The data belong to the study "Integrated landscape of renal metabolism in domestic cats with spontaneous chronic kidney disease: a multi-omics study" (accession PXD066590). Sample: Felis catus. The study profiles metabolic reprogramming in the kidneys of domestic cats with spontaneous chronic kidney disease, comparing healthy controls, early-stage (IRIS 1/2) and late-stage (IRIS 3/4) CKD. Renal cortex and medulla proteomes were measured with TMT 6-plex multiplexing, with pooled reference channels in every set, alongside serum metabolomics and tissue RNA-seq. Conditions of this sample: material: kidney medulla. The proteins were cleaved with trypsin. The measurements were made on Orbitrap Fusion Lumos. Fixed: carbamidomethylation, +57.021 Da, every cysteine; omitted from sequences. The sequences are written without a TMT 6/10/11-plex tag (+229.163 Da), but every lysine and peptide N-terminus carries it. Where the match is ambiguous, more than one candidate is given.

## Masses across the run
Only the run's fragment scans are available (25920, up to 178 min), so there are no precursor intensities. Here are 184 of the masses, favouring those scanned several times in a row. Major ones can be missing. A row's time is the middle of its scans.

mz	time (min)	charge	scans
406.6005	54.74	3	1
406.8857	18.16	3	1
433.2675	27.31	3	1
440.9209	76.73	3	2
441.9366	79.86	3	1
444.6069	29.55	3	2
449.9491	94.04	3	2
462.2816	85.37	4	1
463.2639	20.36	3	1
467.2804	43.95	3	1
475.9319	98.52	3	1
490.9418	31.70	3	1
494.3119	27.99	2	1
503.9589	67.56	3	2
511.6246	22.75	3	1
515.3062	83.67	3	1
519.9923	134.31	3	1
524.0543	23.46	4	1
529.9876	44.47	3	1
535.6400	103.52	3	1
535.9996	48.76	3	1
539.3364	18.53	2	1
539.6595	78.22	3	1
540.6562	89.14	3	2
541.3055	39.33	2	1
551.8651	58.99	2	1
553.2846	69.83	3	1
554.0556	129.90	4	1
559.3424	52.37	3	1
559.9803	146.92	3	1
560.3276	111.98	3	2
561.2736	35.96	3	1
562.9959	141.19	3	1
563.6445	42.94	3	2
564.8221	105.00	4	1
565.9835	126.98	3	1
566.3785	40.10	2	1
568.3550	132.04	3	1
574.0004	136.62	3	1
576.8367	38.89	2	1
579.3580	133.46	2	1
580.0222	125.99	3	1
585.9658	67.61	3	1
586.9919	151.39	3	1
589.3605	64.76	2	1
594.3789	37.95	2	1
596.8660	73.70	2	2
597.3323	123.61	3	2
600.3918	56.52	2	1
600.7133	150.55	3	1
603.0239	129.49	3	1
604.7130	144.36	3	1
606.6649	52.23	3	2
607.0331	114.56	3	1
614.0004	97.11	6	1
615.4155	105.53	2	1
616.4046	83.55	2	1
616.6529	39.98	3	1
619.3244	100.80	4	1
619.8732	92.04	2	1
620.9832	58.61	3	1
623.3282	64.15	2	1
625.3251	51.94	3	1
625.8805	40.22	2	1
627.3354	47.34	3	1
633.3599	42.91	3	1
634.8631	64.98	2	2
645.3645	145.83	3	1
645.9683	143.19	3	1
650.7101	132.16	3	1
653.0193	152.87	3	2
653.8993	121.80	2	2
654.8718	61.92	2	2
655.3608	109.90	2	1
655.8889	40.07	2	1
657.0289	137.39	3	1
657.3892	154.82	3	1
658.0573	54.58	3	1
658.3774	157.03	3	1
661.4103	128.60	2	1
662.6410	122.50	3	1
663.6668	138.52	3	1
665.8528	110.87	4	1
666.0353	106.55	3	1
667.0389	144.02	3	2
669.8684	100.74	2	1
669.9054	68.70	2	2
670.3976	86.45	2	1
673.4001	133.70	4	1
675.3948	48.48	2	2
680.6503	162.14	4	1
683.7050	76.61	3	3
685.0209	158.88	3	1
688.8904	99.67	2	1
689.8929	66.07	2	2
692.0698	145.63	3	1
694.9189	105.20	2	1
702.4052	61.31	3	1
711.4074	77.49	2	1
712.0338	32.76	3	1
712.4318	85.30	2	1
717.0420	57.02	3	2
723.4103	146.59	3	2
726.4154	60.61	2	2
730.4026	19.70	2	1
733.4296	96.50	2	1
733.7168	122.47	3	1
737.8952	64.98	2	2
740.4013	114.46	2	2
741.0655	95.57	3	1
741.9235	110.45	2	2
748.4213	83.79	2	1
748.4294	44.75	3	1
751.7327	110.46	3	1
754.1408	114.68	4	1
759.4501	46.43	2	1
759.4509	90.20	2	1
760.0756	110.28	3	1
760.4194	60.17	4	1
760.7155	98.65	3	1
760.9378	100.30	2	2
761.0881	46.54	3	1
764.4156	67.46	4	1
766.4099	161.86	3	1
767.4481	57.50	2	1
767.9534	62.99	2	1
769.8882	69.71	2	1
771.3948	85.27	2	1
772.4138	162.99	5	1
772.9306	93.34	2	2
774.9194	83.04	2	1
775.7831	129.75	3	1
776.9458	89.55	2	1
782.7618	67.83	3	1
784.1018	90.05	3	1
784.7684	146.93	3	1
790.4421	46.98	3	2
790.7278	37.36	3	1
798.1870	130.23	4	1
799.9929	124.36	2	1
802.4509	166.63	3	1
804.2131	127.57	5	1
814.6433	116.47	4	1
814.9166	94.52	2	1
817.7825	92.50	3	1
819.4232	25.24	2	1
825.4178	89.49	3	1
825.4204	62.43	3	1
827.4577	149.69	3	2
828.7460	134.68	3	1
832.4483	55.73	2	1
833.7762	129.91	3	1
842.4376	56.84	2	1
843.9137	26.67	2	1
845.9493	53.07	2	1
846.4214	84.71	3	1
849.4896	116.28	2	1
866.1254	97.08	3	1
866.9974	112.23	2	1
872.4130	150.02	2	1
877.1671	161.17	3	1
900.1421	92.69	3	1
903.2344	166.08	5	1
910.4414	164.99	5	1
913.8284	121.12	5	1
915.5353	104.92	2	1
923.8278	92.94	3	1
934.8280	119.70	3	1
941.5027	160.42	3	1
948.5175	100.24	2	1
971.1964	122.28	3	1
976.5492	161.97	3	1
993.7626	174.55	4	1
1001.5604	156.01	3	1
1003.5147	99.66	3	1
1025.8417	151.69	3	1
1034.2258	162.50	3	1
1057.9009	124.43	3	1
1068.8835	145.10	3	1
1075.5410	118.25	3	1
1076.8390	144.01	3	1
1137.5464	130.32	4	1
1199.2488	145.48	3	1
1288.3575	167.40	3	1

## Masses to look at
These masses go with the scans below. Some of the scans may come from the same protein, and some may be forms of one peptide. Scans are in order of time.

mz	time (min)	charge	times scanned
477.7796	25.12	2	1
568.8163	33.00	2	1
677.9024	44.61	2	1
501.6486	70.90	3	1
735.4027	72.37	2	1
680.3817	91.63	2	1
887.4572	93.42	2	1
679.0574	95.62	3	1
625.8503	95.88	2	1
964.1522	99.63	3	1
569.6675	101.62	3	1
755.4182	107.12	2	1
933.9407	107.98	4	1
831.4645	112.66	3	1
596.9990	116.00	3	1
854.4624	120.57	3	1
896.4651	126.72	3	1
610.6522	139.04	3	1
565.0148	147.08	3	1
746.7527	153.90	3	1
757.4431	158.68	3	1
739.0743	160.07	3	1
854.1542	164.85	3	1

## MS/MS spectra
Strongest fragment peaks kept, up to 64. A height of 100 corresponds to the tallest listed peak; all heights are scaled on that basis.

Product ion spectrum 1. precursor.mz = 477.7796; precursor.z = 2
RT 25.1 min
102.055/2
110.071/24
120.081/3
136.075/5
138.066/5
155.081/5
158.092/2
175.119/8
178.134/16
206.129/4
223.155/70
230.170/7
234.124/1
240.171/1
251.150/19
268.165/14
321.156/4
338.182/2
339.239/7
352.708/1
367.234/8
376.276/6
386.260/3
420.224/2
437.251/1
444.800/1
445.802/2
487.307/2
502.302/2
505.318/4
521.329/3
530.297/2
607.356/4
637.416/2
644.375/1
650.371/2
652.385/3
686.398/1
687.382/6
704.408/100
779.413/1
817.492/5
Peaks accounted for: nothing assigned
Leading candidate: unidentified

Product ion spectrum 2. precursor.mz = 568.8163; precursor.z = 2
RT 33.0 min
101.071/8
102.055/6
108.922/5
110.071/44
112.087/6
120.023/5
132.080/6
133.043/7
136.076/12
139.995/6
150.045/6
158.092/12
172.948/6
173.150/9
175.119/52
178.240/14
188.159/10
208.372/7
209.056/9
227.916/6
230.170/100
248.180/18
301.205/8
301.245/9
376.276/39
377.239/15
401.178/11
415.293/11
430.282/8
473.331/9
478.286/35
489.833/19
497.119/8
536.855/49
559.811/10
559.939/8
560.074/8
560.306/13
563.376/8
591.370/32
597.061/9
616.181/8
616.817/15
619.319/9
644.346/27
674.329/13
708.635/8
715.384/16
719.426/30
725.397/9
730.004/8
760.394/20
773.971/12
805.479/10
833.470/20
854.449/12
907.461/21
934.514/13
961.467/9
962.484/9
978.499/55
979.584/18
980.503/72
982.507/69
Peaks accounted for: 175.119 [y1], 760.394 [y6], 377.239 [b1], 478.286 [b2], 591.370 [b3], 719.426 [b4], 833.470 [b5], 158.092 [y1-NH3], 401.178 [y3-NH3], 563.376 [a3], 805.479 [a5], 559.811 [precursor-H2O^2], 560.306 [precursor-NH3^2], 101.071 [Imm-Q], 102.055 [Imm-E], 112.087 [Imm-R-NH3], 230.170 [cleaved tag]
Leading candidate: FTIQNER
Probability correct: 98%
Source protein: Phospholipid scramblase (PLSCR1, A0ABI7YP52)

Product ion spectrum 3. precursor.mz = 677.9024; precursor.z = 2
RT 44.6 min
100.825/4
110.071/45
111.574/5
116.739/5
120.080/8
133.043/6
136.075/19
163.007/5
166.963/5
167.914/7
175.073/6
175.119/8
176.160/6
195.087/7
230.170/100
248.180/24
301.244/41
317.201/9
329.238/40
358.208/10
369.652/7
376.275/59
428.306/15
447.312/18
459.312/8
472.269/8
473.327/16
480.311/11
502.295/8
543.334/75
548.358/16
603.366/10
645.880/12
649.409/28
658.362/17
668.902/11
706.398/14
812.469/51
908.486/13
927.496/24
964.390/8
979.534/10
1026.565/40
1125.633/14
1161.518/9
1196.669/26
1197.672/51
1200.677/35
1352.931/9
Peaks accounted for: 376.275 [y1], 447.312 [y2], 548.358 [y3], 649.409 [y4], 812.469 [y5], 927.496 [y6], 1026.565 [y7], 329.238 [b1], 428.306 [b2], 543.334 [b3], 706.398 [b4], 908.486 [b6], 979.534 [b7], 301.244 [a1], 668.902 [precursor-H2O^2], 136.075 [Imm-Y], 230.170 [cleaved tag]
Leading candidate: VVDYTTAK
Probability correct: 99%
Source protein: small monomeric GTPase (RAB1A, A0ABI7ZMN3)

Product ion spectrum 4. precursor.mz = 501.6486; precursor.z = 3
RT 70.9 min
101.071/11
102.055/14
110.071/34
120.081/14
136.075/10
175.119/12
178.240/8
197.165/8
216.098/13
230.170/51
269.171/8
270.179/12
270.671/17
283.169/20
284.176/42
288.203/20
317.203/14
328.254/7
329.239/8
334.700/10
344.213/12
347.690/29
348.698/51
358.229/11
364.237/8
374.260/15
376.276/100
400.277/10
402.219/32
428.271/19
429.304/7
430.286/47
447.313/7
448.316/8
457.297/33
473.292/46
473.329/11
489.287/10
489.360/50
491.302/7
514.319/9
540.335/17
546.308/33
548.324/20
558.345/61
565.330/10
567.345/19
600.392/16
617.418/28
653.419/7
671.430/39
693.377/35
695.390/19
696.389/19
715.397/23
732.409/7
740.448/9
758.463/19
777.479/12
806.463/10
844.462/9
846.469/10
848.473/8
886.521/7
Peaks accounted for: 376.276 [y1], 489.360 [y2], 617.418 [y3], 344.213 [b1], 457.297 [b2], 558.345 [b3], 671.430 [b4], 758.463 [b5], 886.521 [b6], 600.392 [y3-NH3], 540.335 [b3-H2O], 653.419 [b4-H2O], 740.448 [b5-H2O], 429.304 [a2], 101.071 [Imm-Q], 230.170 [cleaved tag]
Leading candidate: NLTLSQQLK
Probability correct: 99%
Source protein: Phosphoglucomutase 2 (PGM2, A0ABI7YVM4)

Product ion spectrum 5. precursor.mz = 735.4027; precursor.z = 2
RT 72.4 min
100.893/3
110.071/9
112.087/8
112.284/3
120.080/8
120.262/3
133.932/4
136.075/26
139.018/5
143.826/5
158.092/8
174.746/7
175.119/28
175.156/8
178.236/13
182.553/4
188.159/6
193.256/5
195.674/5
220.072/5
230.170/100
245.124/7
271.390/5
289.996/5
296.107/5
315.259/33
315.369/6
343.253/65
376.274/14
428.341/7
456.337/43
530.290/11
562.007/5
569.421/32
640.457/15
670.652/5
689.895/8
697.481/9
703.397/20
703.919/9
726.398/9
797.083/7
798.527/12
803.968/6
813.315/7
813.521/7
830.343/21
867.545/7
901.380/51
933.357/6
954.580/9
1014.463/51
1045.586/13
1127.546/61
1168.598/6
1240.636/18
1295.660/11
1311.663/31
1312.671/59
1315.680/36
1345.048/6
Peaks accounted for: 175.119 [y1], 830.343 [y7], 901.380 [y8], 1014.463 [y9], 1127.546 [y10], 343.253 [b1], 456.337 [b2], 569.421 [b3], 640.457 [b4], 697.481 [b5], 798.527 [b6], 1045.586 [b8], 158.092 [y1-NH3], 245.124 [y2-NH3], 813.315 [y7-NH3], 867.545 [b7-H2O], 315.259 [a1], 428.341 [a2], 726.398 [precursor-H2O^2], 112.087 [Imm-R-NH3], 136.075 [Imm-Y], 230.170 [cleaved tag]
Leading candidate: LIIAGTSCYSR
Probability correct: 99%
Source protein: Serine hydroxymethyltransferase (SHMT1, A0ABI7XTY9)

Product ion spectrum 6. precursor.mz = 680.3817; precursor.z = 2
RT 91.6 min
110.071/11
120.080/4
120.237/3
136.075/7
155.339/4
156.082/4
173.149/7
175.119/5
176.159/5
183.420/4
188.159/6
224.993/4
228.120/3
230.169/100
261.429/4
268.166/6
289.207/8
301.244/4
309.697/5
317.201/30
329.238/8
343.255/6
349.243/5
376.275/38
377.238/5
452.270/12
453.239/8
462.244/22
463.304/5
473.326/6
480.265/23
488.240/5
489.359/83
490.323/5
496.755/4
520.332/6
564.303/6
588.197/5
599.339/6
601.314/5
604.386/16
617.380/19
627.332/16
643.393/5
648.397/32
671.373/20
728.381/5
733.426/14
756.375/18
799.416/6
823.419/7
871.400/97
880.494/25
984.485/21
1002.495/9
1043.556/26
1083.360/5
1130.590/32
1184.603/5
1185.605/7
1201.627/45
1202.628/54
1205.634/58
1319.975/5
Peaks accounted for: 376.275 [y1], 489.359 [y2], 604.386 [y3], 733.426 [y4], 880.494 [y5], 1043.556 [y6], 317.201 [b1], 480.265 [b2], 627.332 [b3], 756.375 [b4], 871.400 [b5], 984.485 [b6], 289.207 [a1], 452.270 [a2], 599.339 [a3], 728.381 [a4], 671.373 [precursor-H2O^2], 120.080 [Imm-F], 136.075 [Imm-Y], 230.169 [cleaved tag]
Leading candidate: SYFEDLK
Probability correct: 99%
Source protein: Phosphoglucomutase 2 (PGM2, A0ABI7YVM4)

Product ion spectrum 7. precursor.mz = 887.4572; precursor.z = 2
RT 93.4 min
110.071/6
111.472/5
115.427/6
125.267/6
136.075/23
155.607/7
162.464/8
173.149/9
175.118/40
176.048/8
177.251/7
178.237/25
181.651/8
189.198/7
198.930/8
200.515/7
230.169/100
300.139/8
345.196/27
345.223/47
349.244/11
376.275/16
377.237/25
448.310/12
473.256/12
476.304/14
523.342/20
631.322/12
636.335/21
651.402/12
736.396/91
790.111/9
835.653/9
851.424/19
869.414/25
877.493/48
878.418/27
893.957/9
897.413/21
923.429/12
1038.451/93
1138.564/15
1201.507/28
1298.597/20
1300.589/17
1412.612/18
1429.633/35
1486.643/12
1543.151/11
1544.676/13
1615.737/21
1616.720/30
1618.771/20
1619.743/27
Peaks accounted for: 376.275 [y1], 523.342 [y2], 651.402 [y3], 877.493 [y5], 1138.564 [y7], 1298.597 [y8], 377.237 [b1], 476.304 [b2], 636.335 [b3], 897.413 [b5], 349.244 [a1], 448.310 [a2], 869.414 [a5], 230.169 [cleaved tag]
Leading candidate: FVCTCPEQFK
Probability correct: 99%
Source protein: Hyaluronan binding protein 2 (HABP2, A0ABI7W268)

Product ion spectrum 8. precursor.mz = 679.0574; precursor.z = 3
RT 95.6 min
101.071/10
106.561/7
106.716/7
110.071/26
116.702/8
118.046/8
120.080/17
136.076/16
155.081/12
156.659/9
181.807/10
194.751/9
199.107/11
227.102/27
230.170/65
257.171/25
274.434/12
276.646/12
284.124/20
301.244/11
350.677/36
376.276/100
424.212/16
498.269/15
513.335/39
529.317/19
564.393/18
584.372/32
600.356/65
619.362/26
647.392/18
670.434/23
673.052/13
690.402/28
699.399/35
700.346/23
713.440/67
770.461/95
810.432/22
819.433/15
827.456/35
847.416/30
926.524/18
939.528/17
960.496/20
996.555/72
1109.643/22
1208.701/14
Peaks accounted for: 376.276 [y1], 513.335 [y2], 257.171 [y2^2], 584.372 [y3], 699.399 [y4], 827.456 [y5], 926.524 [y6], 529.317 [b3], 600.356 [b4], 713.440 [b5], 770.461 [b6], 996.555 [b8], 1109.643 [b9], 1208.701 [b10], 810.432 [y5-NH3], 301.244 [a1], 673.052 [precursor-H2O^3], 155.081 [int GP], 199.107 [int PE-CO], 227.102 [int PE], 284.124 [int GPE], 101.071 [Imm-Q], 110.071 [Imm-H], 230.170 [cleaved tag]
Leading candidate: VEAALGPELVQDAHK
Probability correct: 99%
Source protein: glutathione transferase (LOC101092550, A0ABI7XWY5)
Probable second peptide in the scan: HMMAFIEQEANEK/3 at m/z 679.35, with 498.269 [b2], 619.362 [y3], 690.402 [y4], 700.346 [b4], 847.416 [b5], 960.496 [b6]

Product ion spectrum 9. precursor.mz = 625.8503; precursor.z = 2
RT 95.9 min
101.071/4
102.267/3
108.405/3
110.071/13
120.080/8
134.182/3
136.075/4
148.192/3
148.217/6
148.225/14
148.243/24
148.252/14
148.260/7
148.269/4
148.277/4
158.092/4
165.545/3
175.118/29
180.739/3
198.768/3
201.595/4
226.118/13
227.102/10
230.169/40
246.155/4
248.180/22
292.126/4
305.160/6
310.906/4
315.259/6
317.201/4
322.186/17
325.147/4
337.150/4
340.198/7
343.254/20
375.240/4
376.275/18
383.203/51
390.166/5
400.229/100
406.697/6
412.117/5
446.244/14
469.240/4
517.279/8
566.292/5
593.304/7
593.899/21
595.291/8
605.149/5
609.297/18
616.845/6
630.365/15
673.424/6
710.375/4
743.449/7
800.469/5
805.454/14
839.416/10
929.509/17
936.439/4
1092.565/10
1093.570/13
Peaks accounted for: 175.118 [y1], 322.186 [y2], 805.454 [y7], 446.244 [b2], 517.279 [b3], 630.365 [b4], 743.449 [b5], 800.469 [b6], 929.509 [b7], 158.092 [y1-NH3], 305.160 [y2-NH3], 616.845 [precursor-H2O^2], 120.080 [Imm-F], 230.169 [cleaved tag]
Leading candidate: TDALIGEFR
Probability correct: 99%
Source protein: C2 domain-containing protein (DYSF, A0ABI7XT33)

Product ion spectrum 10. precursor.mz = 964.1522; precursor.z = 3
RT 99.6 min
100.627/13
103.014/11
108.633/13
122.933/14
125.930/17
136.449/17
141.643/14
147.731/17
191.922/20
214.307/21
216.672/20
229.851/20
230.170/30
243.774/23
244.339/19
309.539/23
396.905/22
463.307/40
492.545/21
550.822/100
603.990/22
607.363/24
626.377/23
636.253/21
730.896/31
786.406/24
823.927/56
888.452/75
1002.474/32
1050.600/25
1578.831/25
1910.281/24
Peaks accounted for: 463.307 [y2], 626.377 [y3], 786.406 [y4], 1002.474 [y6], 550.822 [b6^2], 607.363 [b7^2], 730.896 [b9^2], 823.927 [b11^2], 888.452 [b12^2], 230.170 [cleaved tag]
Leading candidate: KDVSPDLSCADELSECYSK
Probability correct: 99%
Source protein: Chloride channel CLIC-like protein 1 (CLCC1, A0ABI7ZH99)

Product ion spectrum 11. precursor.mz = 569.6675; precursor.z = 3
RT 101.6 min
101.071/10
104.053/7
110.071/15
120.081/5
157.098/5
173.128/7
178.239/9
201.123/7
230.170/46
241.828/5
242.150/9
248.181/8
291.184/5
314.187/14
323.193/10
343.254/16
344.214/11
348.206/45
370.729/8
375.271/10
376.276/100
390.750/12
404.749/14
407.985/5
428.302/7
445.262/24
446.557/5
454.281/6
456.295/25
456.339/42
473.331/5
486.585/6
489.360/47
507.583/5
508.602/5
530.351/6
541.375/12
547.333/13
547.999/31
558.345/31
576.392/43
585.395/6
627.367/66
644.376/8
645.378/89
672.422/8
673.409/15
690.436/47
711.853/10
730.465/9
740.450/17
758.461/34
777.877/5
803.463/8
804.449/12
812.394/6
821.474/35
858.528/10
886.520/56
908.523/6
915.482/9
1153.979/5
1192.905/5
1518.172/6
Peaks accounted for: 376.276 [y1], 489.360 [y2], 576.392 [y3], 690.436 [y4], 821.474 [y5], 344.214 [b1], 445.262 [b2], 558.345 [b3], 645.378 [b4], 758.461 [b5], 886.520 [b6], 672.422 [y4-H2O], 673.409 [y4-NH3], 803.463 [y5-H2O], 804.449 [y5-NH3], 627.367 [b4-H2O], 740.450 [b5-H2O], 530.351 [a3], 730.465 [a5], 858.528 [a6], 173.128 [int LS-CO], 201.123 [int LS], 242.150 [int LQ], 101.071 [Imm-Q], 104.053 [Imm-M], 230.170 [cleaved tag]
Leading candidate: NTLSLQMNSLK
Probability correct: 99%
Source protein: IgH variable region (A0A291NGT3)

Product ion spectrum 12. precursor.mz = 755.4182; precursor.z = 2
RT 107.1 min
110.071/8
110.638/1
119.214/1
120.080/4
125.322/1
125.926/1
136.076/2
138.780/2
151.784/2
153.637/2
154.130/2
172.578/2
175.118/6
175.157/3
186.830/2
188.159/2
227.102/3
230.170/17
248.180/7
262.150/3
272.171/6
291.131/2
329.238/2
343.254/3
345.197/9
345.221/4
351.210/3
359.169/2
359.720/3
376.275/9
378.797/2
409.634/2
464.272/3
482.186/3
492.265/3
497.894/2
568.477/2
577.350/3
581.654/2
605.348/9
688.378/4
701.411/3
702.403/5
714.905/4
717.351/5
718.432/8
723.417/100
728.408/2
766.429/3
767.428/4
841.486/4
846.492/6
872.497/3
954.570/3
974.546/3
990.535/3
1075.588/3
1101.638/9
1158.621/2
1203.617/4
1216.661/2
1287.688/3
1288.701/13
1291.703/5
Peaks accounted for: 175.118 [y1], 345.197 [b1], 492.265 [b2], 605.348 [b3], 718.432 [b4], 846.492 [b5], 974.546 [b6], 1075.588 [b7], 728.408 [y6-CH4SO], 841.486 [y7-CH4SO], 954.570 [y8-CH4SO], 1101.638 [y9-CH4SO], 464.272 [a2], 577.350 [a3], 723.417 [precursor-CH4SO^2], 120.080 [Imm-F], 230.170 [cleaved tag]
Leading candidate: DFLLQQTM(ox)LR
Probability correct: 99%
Source protein: Lactoylglutathione lyase (GLO1, A0ABI7ZTD3)

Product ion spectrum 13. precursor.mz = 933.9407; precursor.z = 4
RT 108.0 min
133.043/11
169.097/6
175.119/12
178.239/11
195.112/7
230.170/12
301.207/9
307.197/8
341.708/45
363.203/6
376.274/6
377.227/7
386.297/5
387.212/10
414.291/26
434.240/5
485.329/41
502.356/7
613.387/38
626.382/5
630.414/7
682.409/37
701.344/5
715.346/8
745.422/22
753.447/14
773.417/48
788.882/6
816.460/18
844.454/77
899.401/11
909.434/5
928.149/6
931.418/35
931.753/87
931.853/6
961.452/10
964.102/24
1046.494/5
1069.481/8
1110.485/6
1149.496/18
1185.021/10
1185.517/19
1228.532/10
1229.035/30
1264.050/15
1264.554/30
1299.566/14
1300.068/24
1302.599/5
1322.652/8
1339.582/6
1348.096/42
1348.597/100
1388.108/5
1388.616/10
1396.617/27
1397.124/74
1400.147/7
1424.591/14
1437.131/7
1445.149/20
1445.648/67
Peaks accounted for: 175.119 [y1], 1110.485 [y9], 1424.591 [y12], 961.452 [y16^2], 1069.481 [y18^2], 1149.496 [y19^2], 1185.021 [y20^2], 1228.532 [y21^2], 1264.050 [y22^2], 1299.566 [y23^2], 1348.096 [y24^2], 1396.617 [y25^2], 931.418 [y25^3], 1445.149 [y26^2], 301.207 [b1], 414.291 [b2], 485.329 [b3], 613.387 [b4], 773.417 [b5], 844.454 [b6], 1339.582 [y24-NH3^2], 1388.108 [y25-NH3^2], 386.297 [a2], 745.422 [a5], 816.460 [a6], 363.203 [int APPP], 434.240 [int PPPAA], 133.043 [Imm-C(cam)], 230.170 [cleaved tag], 931.753 [y25^3 M+1], 1185.517 [y20^2 M+1], 1229.035 [y21^2 M+1], 1264.554 [y22^2 M+1], 1300.068 [y23^2 M+1], 1348.597 [y24^2 M+1], 1388.616 [y25-NH3^2 M+1], 1397.124 [y25^2 M+1], 1445.648 [y26^2 M+1]
Leading candidate: ALAQCAPPPAASACSELVREPGCGCCLTCALR
Probability correct: 99%
Source protein: Insulin-like growth factor-binding protein 3 (IGFBP3, A0ABI7X3Y3)

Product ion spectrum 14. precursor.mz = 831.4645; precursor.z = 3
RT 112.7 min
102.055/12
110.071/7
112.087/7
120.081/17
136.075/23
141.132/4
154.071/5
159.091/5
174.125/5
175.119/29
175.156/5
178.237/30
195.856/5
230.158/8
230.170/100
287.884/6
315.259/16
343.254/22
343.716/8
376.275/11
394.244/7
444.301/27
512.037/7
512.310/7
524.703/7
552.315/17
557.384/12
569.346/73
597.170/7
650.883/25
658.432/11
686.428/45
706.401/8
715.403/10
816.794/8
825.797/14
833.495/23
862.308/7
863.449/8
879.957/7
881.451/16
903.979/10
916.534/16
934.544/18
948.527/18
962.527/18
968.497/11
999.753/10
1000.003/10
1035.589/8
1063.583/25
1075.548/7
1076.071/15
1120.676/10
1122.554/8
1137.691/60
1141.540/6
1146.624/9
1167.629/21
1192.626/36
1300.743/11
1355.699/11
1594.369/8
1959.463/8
Peaks accounted for: 175.119 [y1], 1137.691 [y8], 1300.743 [y9], 650.883 [y9^2], 715.403 [y10^2], 903.979 [y13^2], 968.497 [y14^2], 343.254 [b1], 444.301 [b2], 557.384 [b3], 686.428 [b4], 833.495 [b5], 934.544 [b6], 1063.583 [b7], 1192.626 [b8], 1355.699 [b9], 962.527 [b12^2], 552.315 [y5-NH3], 512.310 [y7-NH3^2], 1120.676 [y8-NH3], 706.401 [y10-H2O^2], 916.534 [b6-H2O], 315.259 [a1], 658.432 [a4], 1035.589 [a7], 102.055 [Imm-E], 112.087 [Imm-R-NH3], 120.081 [Imm-F], 136.075 [Imm-Y], 230.170 [cleaved tag]
Leading candidate: LTIEFTEEYPNKPPTVR
Probability correct: 99%
Source protein: UBC core domain-containing protein (UBE2A, A0ABI7VUG8)

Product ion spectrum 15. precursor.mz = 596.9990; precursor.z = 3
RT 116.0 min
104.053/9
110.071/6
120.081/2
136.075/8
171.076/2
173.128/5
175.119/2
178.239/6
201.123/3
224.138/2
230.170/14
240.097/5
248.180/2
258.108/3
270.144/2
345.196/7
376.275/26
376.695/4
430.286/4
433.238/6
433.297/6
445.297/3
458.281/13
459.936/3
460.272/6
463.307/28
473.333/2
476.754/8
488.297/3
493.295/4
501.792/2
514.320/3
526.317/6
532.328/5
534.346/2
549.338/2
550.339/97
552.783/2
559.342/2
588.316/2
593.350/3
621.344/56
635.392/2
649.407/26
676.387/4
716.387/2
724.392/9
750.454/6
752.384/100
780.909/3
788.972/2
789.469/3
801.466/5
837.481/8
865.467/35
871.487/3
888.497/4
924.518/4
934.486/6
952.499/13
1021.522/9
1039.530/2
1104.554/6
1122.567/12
Peaks accounted for: 376.275 [y1], 463.307 [y2], 550.339 [y3], 649.407 [y4], 750.454 [y5], 837.481 [y6], 924.518 [y7], 345.196 [b1], 458.281 [b2], 621.344 [b3], 752.384 [b4], 865.467 [b5], 952.499 [b6], 1039.530 [b7], 445.297 [y2-H2O], 532.328 [y3-H2O], 934.486 [b6-H2O], 1021.522 [b7-H2O], 1122.567 [b8-H2O], 430.286 [a2], 593.350 [a3], 724.392 [a4], 173.128 [int LS-CO], 201.123 [int LS], 104.053 [Imm-M], 136.075 [Imm-Y], 230.170 [cleaved tag]
Leading candidate: DIYMLSSTVSSK
Probability correct: 99%
Source protein: Phosphoglucomutase 2 (PGM2, A0ABI7YVM4)

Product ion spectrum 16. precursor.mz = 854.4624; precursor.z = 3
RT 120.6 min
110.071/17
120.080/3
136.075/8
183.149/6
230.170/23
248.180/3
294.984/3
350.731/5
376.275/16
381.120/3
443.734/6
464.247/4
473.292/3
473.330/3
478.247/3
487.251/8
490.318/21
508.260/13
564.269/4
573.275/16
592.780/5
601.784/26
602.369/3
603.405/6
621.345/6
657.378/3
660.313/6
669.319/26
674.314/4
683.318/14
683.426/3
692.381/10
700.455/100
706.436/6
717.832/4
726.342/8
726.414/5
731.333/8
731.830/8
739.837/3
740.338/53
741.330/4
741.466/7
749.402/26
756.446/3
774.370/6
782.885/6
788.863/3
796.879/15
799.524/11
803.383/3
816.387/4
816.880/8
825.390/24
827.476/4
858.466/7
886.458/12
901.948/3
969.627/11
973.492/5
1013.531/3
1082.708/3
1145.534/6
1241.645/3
Peaks accounted for: 376.275 [y1], 490.318 [y2], 603.405 [y3], 700.455 [y4], 350.731 [y4^2], 799.524 [y5], 969.627 [y7], 1082.708 [y8], 508.260 [b2], 621.345 [b3], 692.381 [b4], 749.402 [b5], 886.458 [b6], 443.734 [b6^2], 973.492 [b7], 487.251 [b7^2], 1145.534 [b9], 573.275 [b9^2], 601.784 [b10^2], 683.318 [b11^2], 740.338 [b12^2], 796.879 [b13^2], 825.390 [b14^2], 473.292 [y2-NH3], 683.426 [y4-NH3], 478.247 [b7-H2O^2], 564.269 [b9-H2O^2], 592.780 [b10-H2O^2], 674.314 [b11-H2O^2], 731.333 [b12-H2O^2], 731.830 [b12-NH3^2], 816.387 [b14-H2O^2], 816.880 [b14-NH3^2], 858.466 [a6], 110.071 [Imm-H], 136.075 [Imm-Y], 230.170 [cleaved tag]
Leading candidate: YDIAGHSGDGYNIGLVPINK
Probability correct: 99%
Source protein: VWFA domain-containing protein (VWA8, A0ABI7Y807)

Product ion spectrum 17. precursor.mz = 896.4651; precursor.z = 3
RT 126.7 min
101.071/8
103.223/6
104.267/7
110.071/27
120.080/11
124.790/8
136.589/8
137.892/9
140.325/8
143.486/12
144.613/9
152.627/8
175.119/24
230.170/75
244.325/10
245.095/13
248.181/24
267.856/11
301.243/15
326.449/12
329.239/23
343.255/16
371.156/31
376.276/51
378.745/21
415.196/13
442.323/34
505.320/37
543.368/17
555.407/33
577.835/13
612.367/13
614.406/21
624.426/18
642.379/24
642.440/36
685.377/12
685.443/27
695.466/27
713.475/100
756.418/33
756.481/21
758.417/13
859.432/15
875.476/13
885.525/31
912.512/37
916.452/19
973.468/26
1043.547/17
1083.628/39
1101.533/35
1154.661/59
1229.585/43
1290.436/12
Peaks accounted for: 175.119 [y1], 859.432 [y9], 916.452 [y10], 973.468 [y11], 1101.533 [y13], 1229.585 [y15], 543.368 [b3], 614.406 [b4], 685.443 [b5], 756.481 [b6], 885.525 [b7], 101.071 [Imm-Q], 230.170 [cleaved tag]
Leading candidate: SLLAAAESSASLQGAGAGGGGGVGDLER
Probability correct: 90%
Source protein: Major facilitator superfamily (MFS) profile domain-containing protein (SLC2A13, A0ABI7YPZ4)

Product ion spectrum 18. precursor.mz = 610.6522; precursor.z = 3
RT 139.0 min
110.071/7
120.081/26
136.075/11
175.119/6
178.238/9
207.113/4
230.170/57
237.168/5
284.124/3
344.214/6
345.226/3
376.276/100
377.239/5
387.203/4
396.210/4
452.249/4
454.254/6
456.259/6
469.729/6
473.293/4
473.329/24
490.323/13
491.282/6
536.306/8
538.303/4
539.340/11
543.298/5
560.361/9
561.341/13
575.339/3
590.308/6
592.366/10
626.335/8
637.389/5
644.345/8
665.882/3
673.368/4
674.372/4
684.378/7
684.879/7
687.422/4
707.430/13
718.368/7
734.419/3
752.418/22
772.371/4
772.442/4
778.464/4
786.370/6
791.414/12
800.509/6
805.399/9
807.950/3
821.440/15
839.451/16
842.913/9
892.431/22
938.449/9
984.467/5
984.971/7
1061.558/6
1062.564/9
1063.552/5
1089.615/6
Peaks accounted for: 175.119 [y1], 345.226 [y3], 590.308 [y5], 718.368 [y6], 805.399 [y7], 892.431 [y8], 377.239 [b1], 490.323 [b2], 637.389 [b3], 752.418 [b4], 839.451 [b5], 821.440 [b5-H2O], 120.081 [Imm-F], 230.170 [cleaved tag]
Leading candidate: FLFDSVSSQNMGLR
Probability correct: 99%
Source protein: Importin N-terminal domain-containing protein (IPO5, A0ABI7YHW3)

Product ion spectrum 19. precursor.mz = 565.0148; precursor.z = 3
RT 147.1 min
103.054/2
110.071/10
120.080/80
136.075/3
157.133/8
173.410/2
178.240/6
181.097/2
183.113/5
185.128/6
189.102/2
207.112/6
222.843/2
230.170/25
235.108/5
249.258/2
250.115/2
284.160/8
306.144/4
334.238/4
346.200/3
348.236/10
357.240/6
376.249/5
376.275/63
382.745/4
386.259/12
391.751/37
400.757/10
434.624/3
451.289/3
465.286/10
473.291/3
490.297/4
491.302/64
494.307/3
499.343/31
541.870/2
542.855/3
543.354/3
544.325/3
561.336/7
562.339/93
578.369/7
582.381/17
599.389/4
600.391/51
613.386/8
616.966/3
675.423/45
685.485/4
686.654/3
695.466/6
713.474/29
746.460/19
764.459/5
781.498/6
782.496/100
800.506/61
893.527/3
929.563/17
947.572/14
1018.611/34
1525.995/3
Peaks accounted for: 376.275 [y1], 491.302 [y2], 562.339 [y3], 675.423 [y4], 746.460 [y5], 893.527 [y6], 386.259 [b2], 499.343 [b3], 600.391 [b4], 713.474 [b5], 800.506 [b6], 947.572 [b7], 1018.611 [b8], 473.291 [y2-H2O], 544.325 [y3-H2O], 582.381 [b4-H2O], 695.466 [b5-H2O], 782.496 [b6-H2O], 929.563 [b7-H2O], 157.133 [int AL-CO], 185.128 [int AL], 207.112 [int SF-CO], 235.108 [int SF], 306.144 [int SFA], 120.080 [Imm-F], 230.170 [cleaved tag]
Leading candidate: GVLTLSFALADK
Probability correct: 99%
Source protein: Phosphoglucomutase 2 (PGM2, A0ABI7YVM4)

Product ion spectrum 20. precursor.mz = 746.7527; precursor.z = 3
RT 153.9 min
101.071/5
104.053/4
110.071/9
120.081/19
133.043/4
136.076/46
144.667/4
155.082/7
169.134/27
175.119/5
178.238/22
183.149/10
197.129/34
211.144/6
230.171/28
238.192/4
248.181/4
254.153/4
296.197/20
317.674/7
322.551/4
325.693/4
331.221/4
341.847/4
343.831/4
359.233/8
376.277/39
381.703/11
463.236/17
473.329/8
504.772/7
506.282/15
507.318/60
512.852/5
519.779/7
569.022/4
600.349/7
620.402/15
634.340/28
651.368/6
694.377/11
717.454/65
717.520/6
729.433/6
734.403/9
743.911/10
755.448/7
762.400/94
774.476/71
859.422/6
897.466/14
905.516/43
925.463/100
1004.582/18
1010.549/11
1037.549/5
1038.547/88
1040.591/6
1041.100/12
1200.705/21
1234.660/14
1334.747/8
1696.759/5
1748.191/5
Peaks accounted for: 376.277 [y1], 507.318 [y2], 620.402 [y3], 717.454 [y4], 359.233 [y4^2], 774.476 [y5], 905.516 [y6], 1004.582 [y7], 1200.705 [y9], 506.282 [b2], 634.340 [b3], 762.400 [b4], 925.463 [b5], 1038.547 [b6], 1234.660 [b8], 331.221 [a1], 734.403 [a4], 897.466 [a5], 1010.549 [a6], 155.082 [int GP], 169.134 [int PV-CO], 183.149 [int LP-CO], 197.129 [int PV], 211.144 [int LP], 296.197 [int PVV], 101.071 [Imm-Q], 104.053 [Imm-M], 120.081 [Imm-F], 136.076 [Imm-Y], 230.171 [cleaved tag]
Leading candidate: EFQQYLPVVMGPLMK
Probability correct: 99%
Source protein: Importin N-terminal domain-containing protein (IPO5, A0ABI7YHW3)

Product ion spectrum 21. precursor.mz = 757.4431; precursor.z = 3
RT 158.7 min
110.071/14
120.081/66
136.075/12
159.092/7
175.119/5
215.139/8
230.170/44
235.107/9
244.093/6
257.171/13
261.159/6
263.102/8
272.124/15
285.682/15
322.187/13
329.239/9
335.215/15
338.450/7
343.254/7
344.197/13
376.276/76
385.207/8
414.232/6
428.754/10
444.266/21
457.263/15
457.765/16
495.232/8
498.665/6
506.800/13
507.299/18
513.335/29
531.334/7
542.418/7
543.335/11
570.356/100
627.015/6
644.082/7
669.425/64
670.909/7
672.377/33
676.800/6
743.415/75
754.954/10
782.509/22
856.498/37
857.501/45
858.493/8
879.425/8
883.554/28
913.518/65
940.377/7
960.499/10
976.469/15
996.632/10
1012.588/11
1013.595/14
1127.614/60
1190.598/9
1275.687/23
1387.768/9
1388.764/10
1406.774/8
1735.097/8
Peaks accounted for: 376.276 [y1], 513.335 [y2], 257.171 [y2^2], 570.356 [y3], 285.682 [y3^2], 669.425 [y4], 335.215 [y4^2], 782.509 [y5], 883.554 [y6], 996.632 [y7], 329.239 [b1], 444.266 [b2], 543.335 [b3], 672.377 [b4], 743.415 [b5], 856.498 [b6], 913.518 [b7], 1012.588 [b8], 1127.614 [b9], 1387.768 [b11], 215.139 [int LT], 235.107 [int DF-CO], 261.159 [int FL], 263.102 [int DF], 272.124 [int GVD], 385.207 [int LGVD], 110.071 [Imm-H], 120.081 [Imm-F], 230.170 [cleaved tag], 1013.595 [b8 M+1], 1388.764 [b11 M+1]
Leading candidate: VDVEALGVDFLTIVGHK
Probability correct: 99%
Source protein: Selenocysteine lyase (SCLY, A0ABI7X0A7)

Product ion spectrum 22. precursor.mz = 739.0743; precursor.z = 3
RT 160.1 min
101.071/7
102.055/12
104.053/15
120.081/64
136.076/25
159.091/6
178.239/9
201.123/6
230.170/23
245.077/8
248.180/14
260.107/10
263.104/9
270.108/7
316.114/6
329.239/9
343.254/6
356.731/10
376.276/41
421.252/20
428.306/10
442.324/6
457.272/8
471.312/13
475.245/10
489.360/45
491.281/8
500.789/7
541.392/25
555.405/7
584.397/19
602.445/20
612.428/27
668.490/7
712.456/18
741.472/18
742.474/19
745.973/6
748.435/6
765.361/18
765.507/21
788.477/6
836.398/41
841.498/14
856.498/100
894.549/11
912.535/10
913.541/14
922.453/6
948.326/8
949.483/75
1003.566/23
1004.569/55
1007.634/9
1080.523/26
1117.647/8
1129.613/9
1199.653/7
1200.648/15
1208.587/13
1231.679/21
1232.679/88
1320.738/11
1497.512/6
Peaks accounted for: 376.276 [y1], 489.360 [y2], 602.445 [y3], 765.507 [y4], 894.549 [y5], 1007.634 [y6], 765.361 [b4], 836.398 [b5], 949.483 [b6], 1080.523 [b7], 1208.587 [b8], 316.114 [int EDA], 101.071 [Imm-Q], 102.055 [Imm-E], 104.053 [Imm-M], 136.076 [Imm-Y], 230.170 [cleaved tag]
Leading candidate: QYEDALMQLEYILK
Probability correct: 99%
Source protein: Cytochrome P450 family 20 subfamily A member 1 (CYP20A1, A0ABI7ZVH4)

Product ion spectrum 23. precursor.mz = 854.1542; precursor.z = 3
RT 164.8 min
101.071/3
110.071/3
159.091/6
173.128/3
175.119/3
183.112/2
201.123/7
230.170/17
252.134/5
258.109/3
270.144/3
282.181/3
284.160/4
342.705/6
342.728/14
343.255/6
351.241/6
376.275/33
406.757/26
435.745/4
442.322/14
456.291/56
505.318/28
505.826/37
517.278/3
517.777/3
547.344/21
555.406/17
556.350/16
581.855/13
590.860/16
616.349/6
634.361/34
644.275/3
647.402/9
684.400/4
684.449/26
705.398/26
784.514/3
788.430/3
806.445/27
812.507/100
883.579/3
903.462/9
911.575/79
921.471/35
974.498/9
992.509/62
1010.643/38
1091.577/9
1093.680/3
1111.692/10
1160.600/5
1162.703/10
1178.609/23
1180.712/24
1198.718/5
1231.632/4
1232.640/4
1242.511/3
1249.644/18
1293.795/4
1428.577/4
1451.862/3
Peaks accounted for: 376.275 [y1], 505.318 [y2], 634.361 [y3], 705.398 [y4], 806.445 [y5], 921.471 [y6], 992.509 [y7], 1091.577 [y8], 1178.609 [y9], 1249.644 [y10], 343.255 [b1], 442.322 [b2], 555.406 [b3], 684.449 [b4], 812.507 [b5], 911.575 [b6], 1010.643 [b7], 1111.692 [b8], 1198.718 [b9], 616.349 [y3-H2O], 788.430 [y5-H2O], 903.462 [y6-H2O], 974.498 [y7-H2O], 1160.600 [y9-H2O], 1231.632 [y10-H2O], 1093.680 [b8-H2O], 1180.712 [b9-H2O], 1293.795 [b10-H2O], 1451.862 [b12-H2O], 784.514 [a5], 883.579 [a6], 173.128 [int VT-CO], 183.112 [int VT-H2O], 201.123 [int VT], 258.109 [int EQ], 101.071 [Imm-Q], 230.170 [cleaved tag], 1232.640 [y10-H2O M+1]
Leading candidate: LVLEQVVTSIASVADTAEEK
Probability correct: 99%
Source protein: Importin N-terminal domain-containing protein (IPO5, A0ABI7YHW3)

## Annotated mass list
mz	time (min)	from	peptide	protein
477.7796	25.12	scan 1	unknown	-
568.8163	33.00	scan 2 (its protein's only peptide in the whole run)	FTIQNER	PLSCR1 (rests on one peptide)
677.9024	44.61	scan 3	VVDYTTAK	RAB1A
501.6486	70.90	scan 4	NLTLSQQLK	PGM2
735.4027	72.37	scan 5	LIIAGTSCYSR	SHMT1
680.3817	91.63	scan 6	SYFEDLK	PGM2
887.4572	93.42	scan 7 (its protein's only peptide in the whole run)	FVCTCPEQFK	HABP2 (rests on one peptide)
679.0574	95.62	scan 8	VEAALGPELVQDAHK	glutathione transferase (A0ABI7XWY5)
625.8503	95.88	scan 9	TDALIGEFR	DYSF
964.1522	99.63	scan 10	KDVSPDLSCADELSECYSK	CLCC1
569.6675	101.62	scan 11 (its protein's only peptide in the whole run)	NTLSLQMNSLK	IgH variable region (A0A291NGT3) (rests on one peptide)
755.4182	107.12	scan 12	DFLLQQTM(ox)LR	GLO1
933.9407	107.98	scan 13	ALAQCAPPPAASACSELVREPGCGCCLTCALR	IGFBP3
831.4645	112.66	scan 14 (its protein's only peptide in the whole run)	LTIEFTEEYPNKPPTVR	UBE2A (rests on one peptide)
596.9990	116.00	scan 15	DIYMLSSTVSSK	PGM2
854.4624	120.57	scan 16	YDIAGHSGDGYNIGLVPINK	VWA8
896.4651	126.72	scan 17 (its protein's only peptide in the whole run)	SLLAAAESSASLQGAGAGGGGGVGDLER	SLC2A13 (rests on one peptide)
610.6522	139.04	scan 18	FLFDSVSSQNMGLR	IPO5
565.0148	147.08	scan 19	GVLTLSFALADK	PGM2
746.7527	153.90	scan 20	EFQQYLPVVMGPLMK	IPO5
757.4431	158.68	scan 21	VDVEALGVDFLTIVGHK	SCLY
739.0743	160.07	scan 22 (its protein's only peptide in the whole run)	QYEDALMQLEYILK	CYP20A1 (rests on one peptide)
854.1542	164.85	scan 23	LVLEQVVTSIASVADTAEEK	IPO5

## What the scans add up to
- Scans 4, 6, 15 and 19: 4 peptides of Phosphoglucomutase 2 (PGM2, A0ABI7YVM4). These scans cover residues 228-234, 301-312, 371-382 and 458-466 of its 612 residues.
- Scans 18, 20 and 23: 3 peptides of Importin N-terminal domain-containing protein (IPO5, A0ABI7YHW3). These scans cover residues 153-166, 525-544 and 636-650 of its 1115 residues.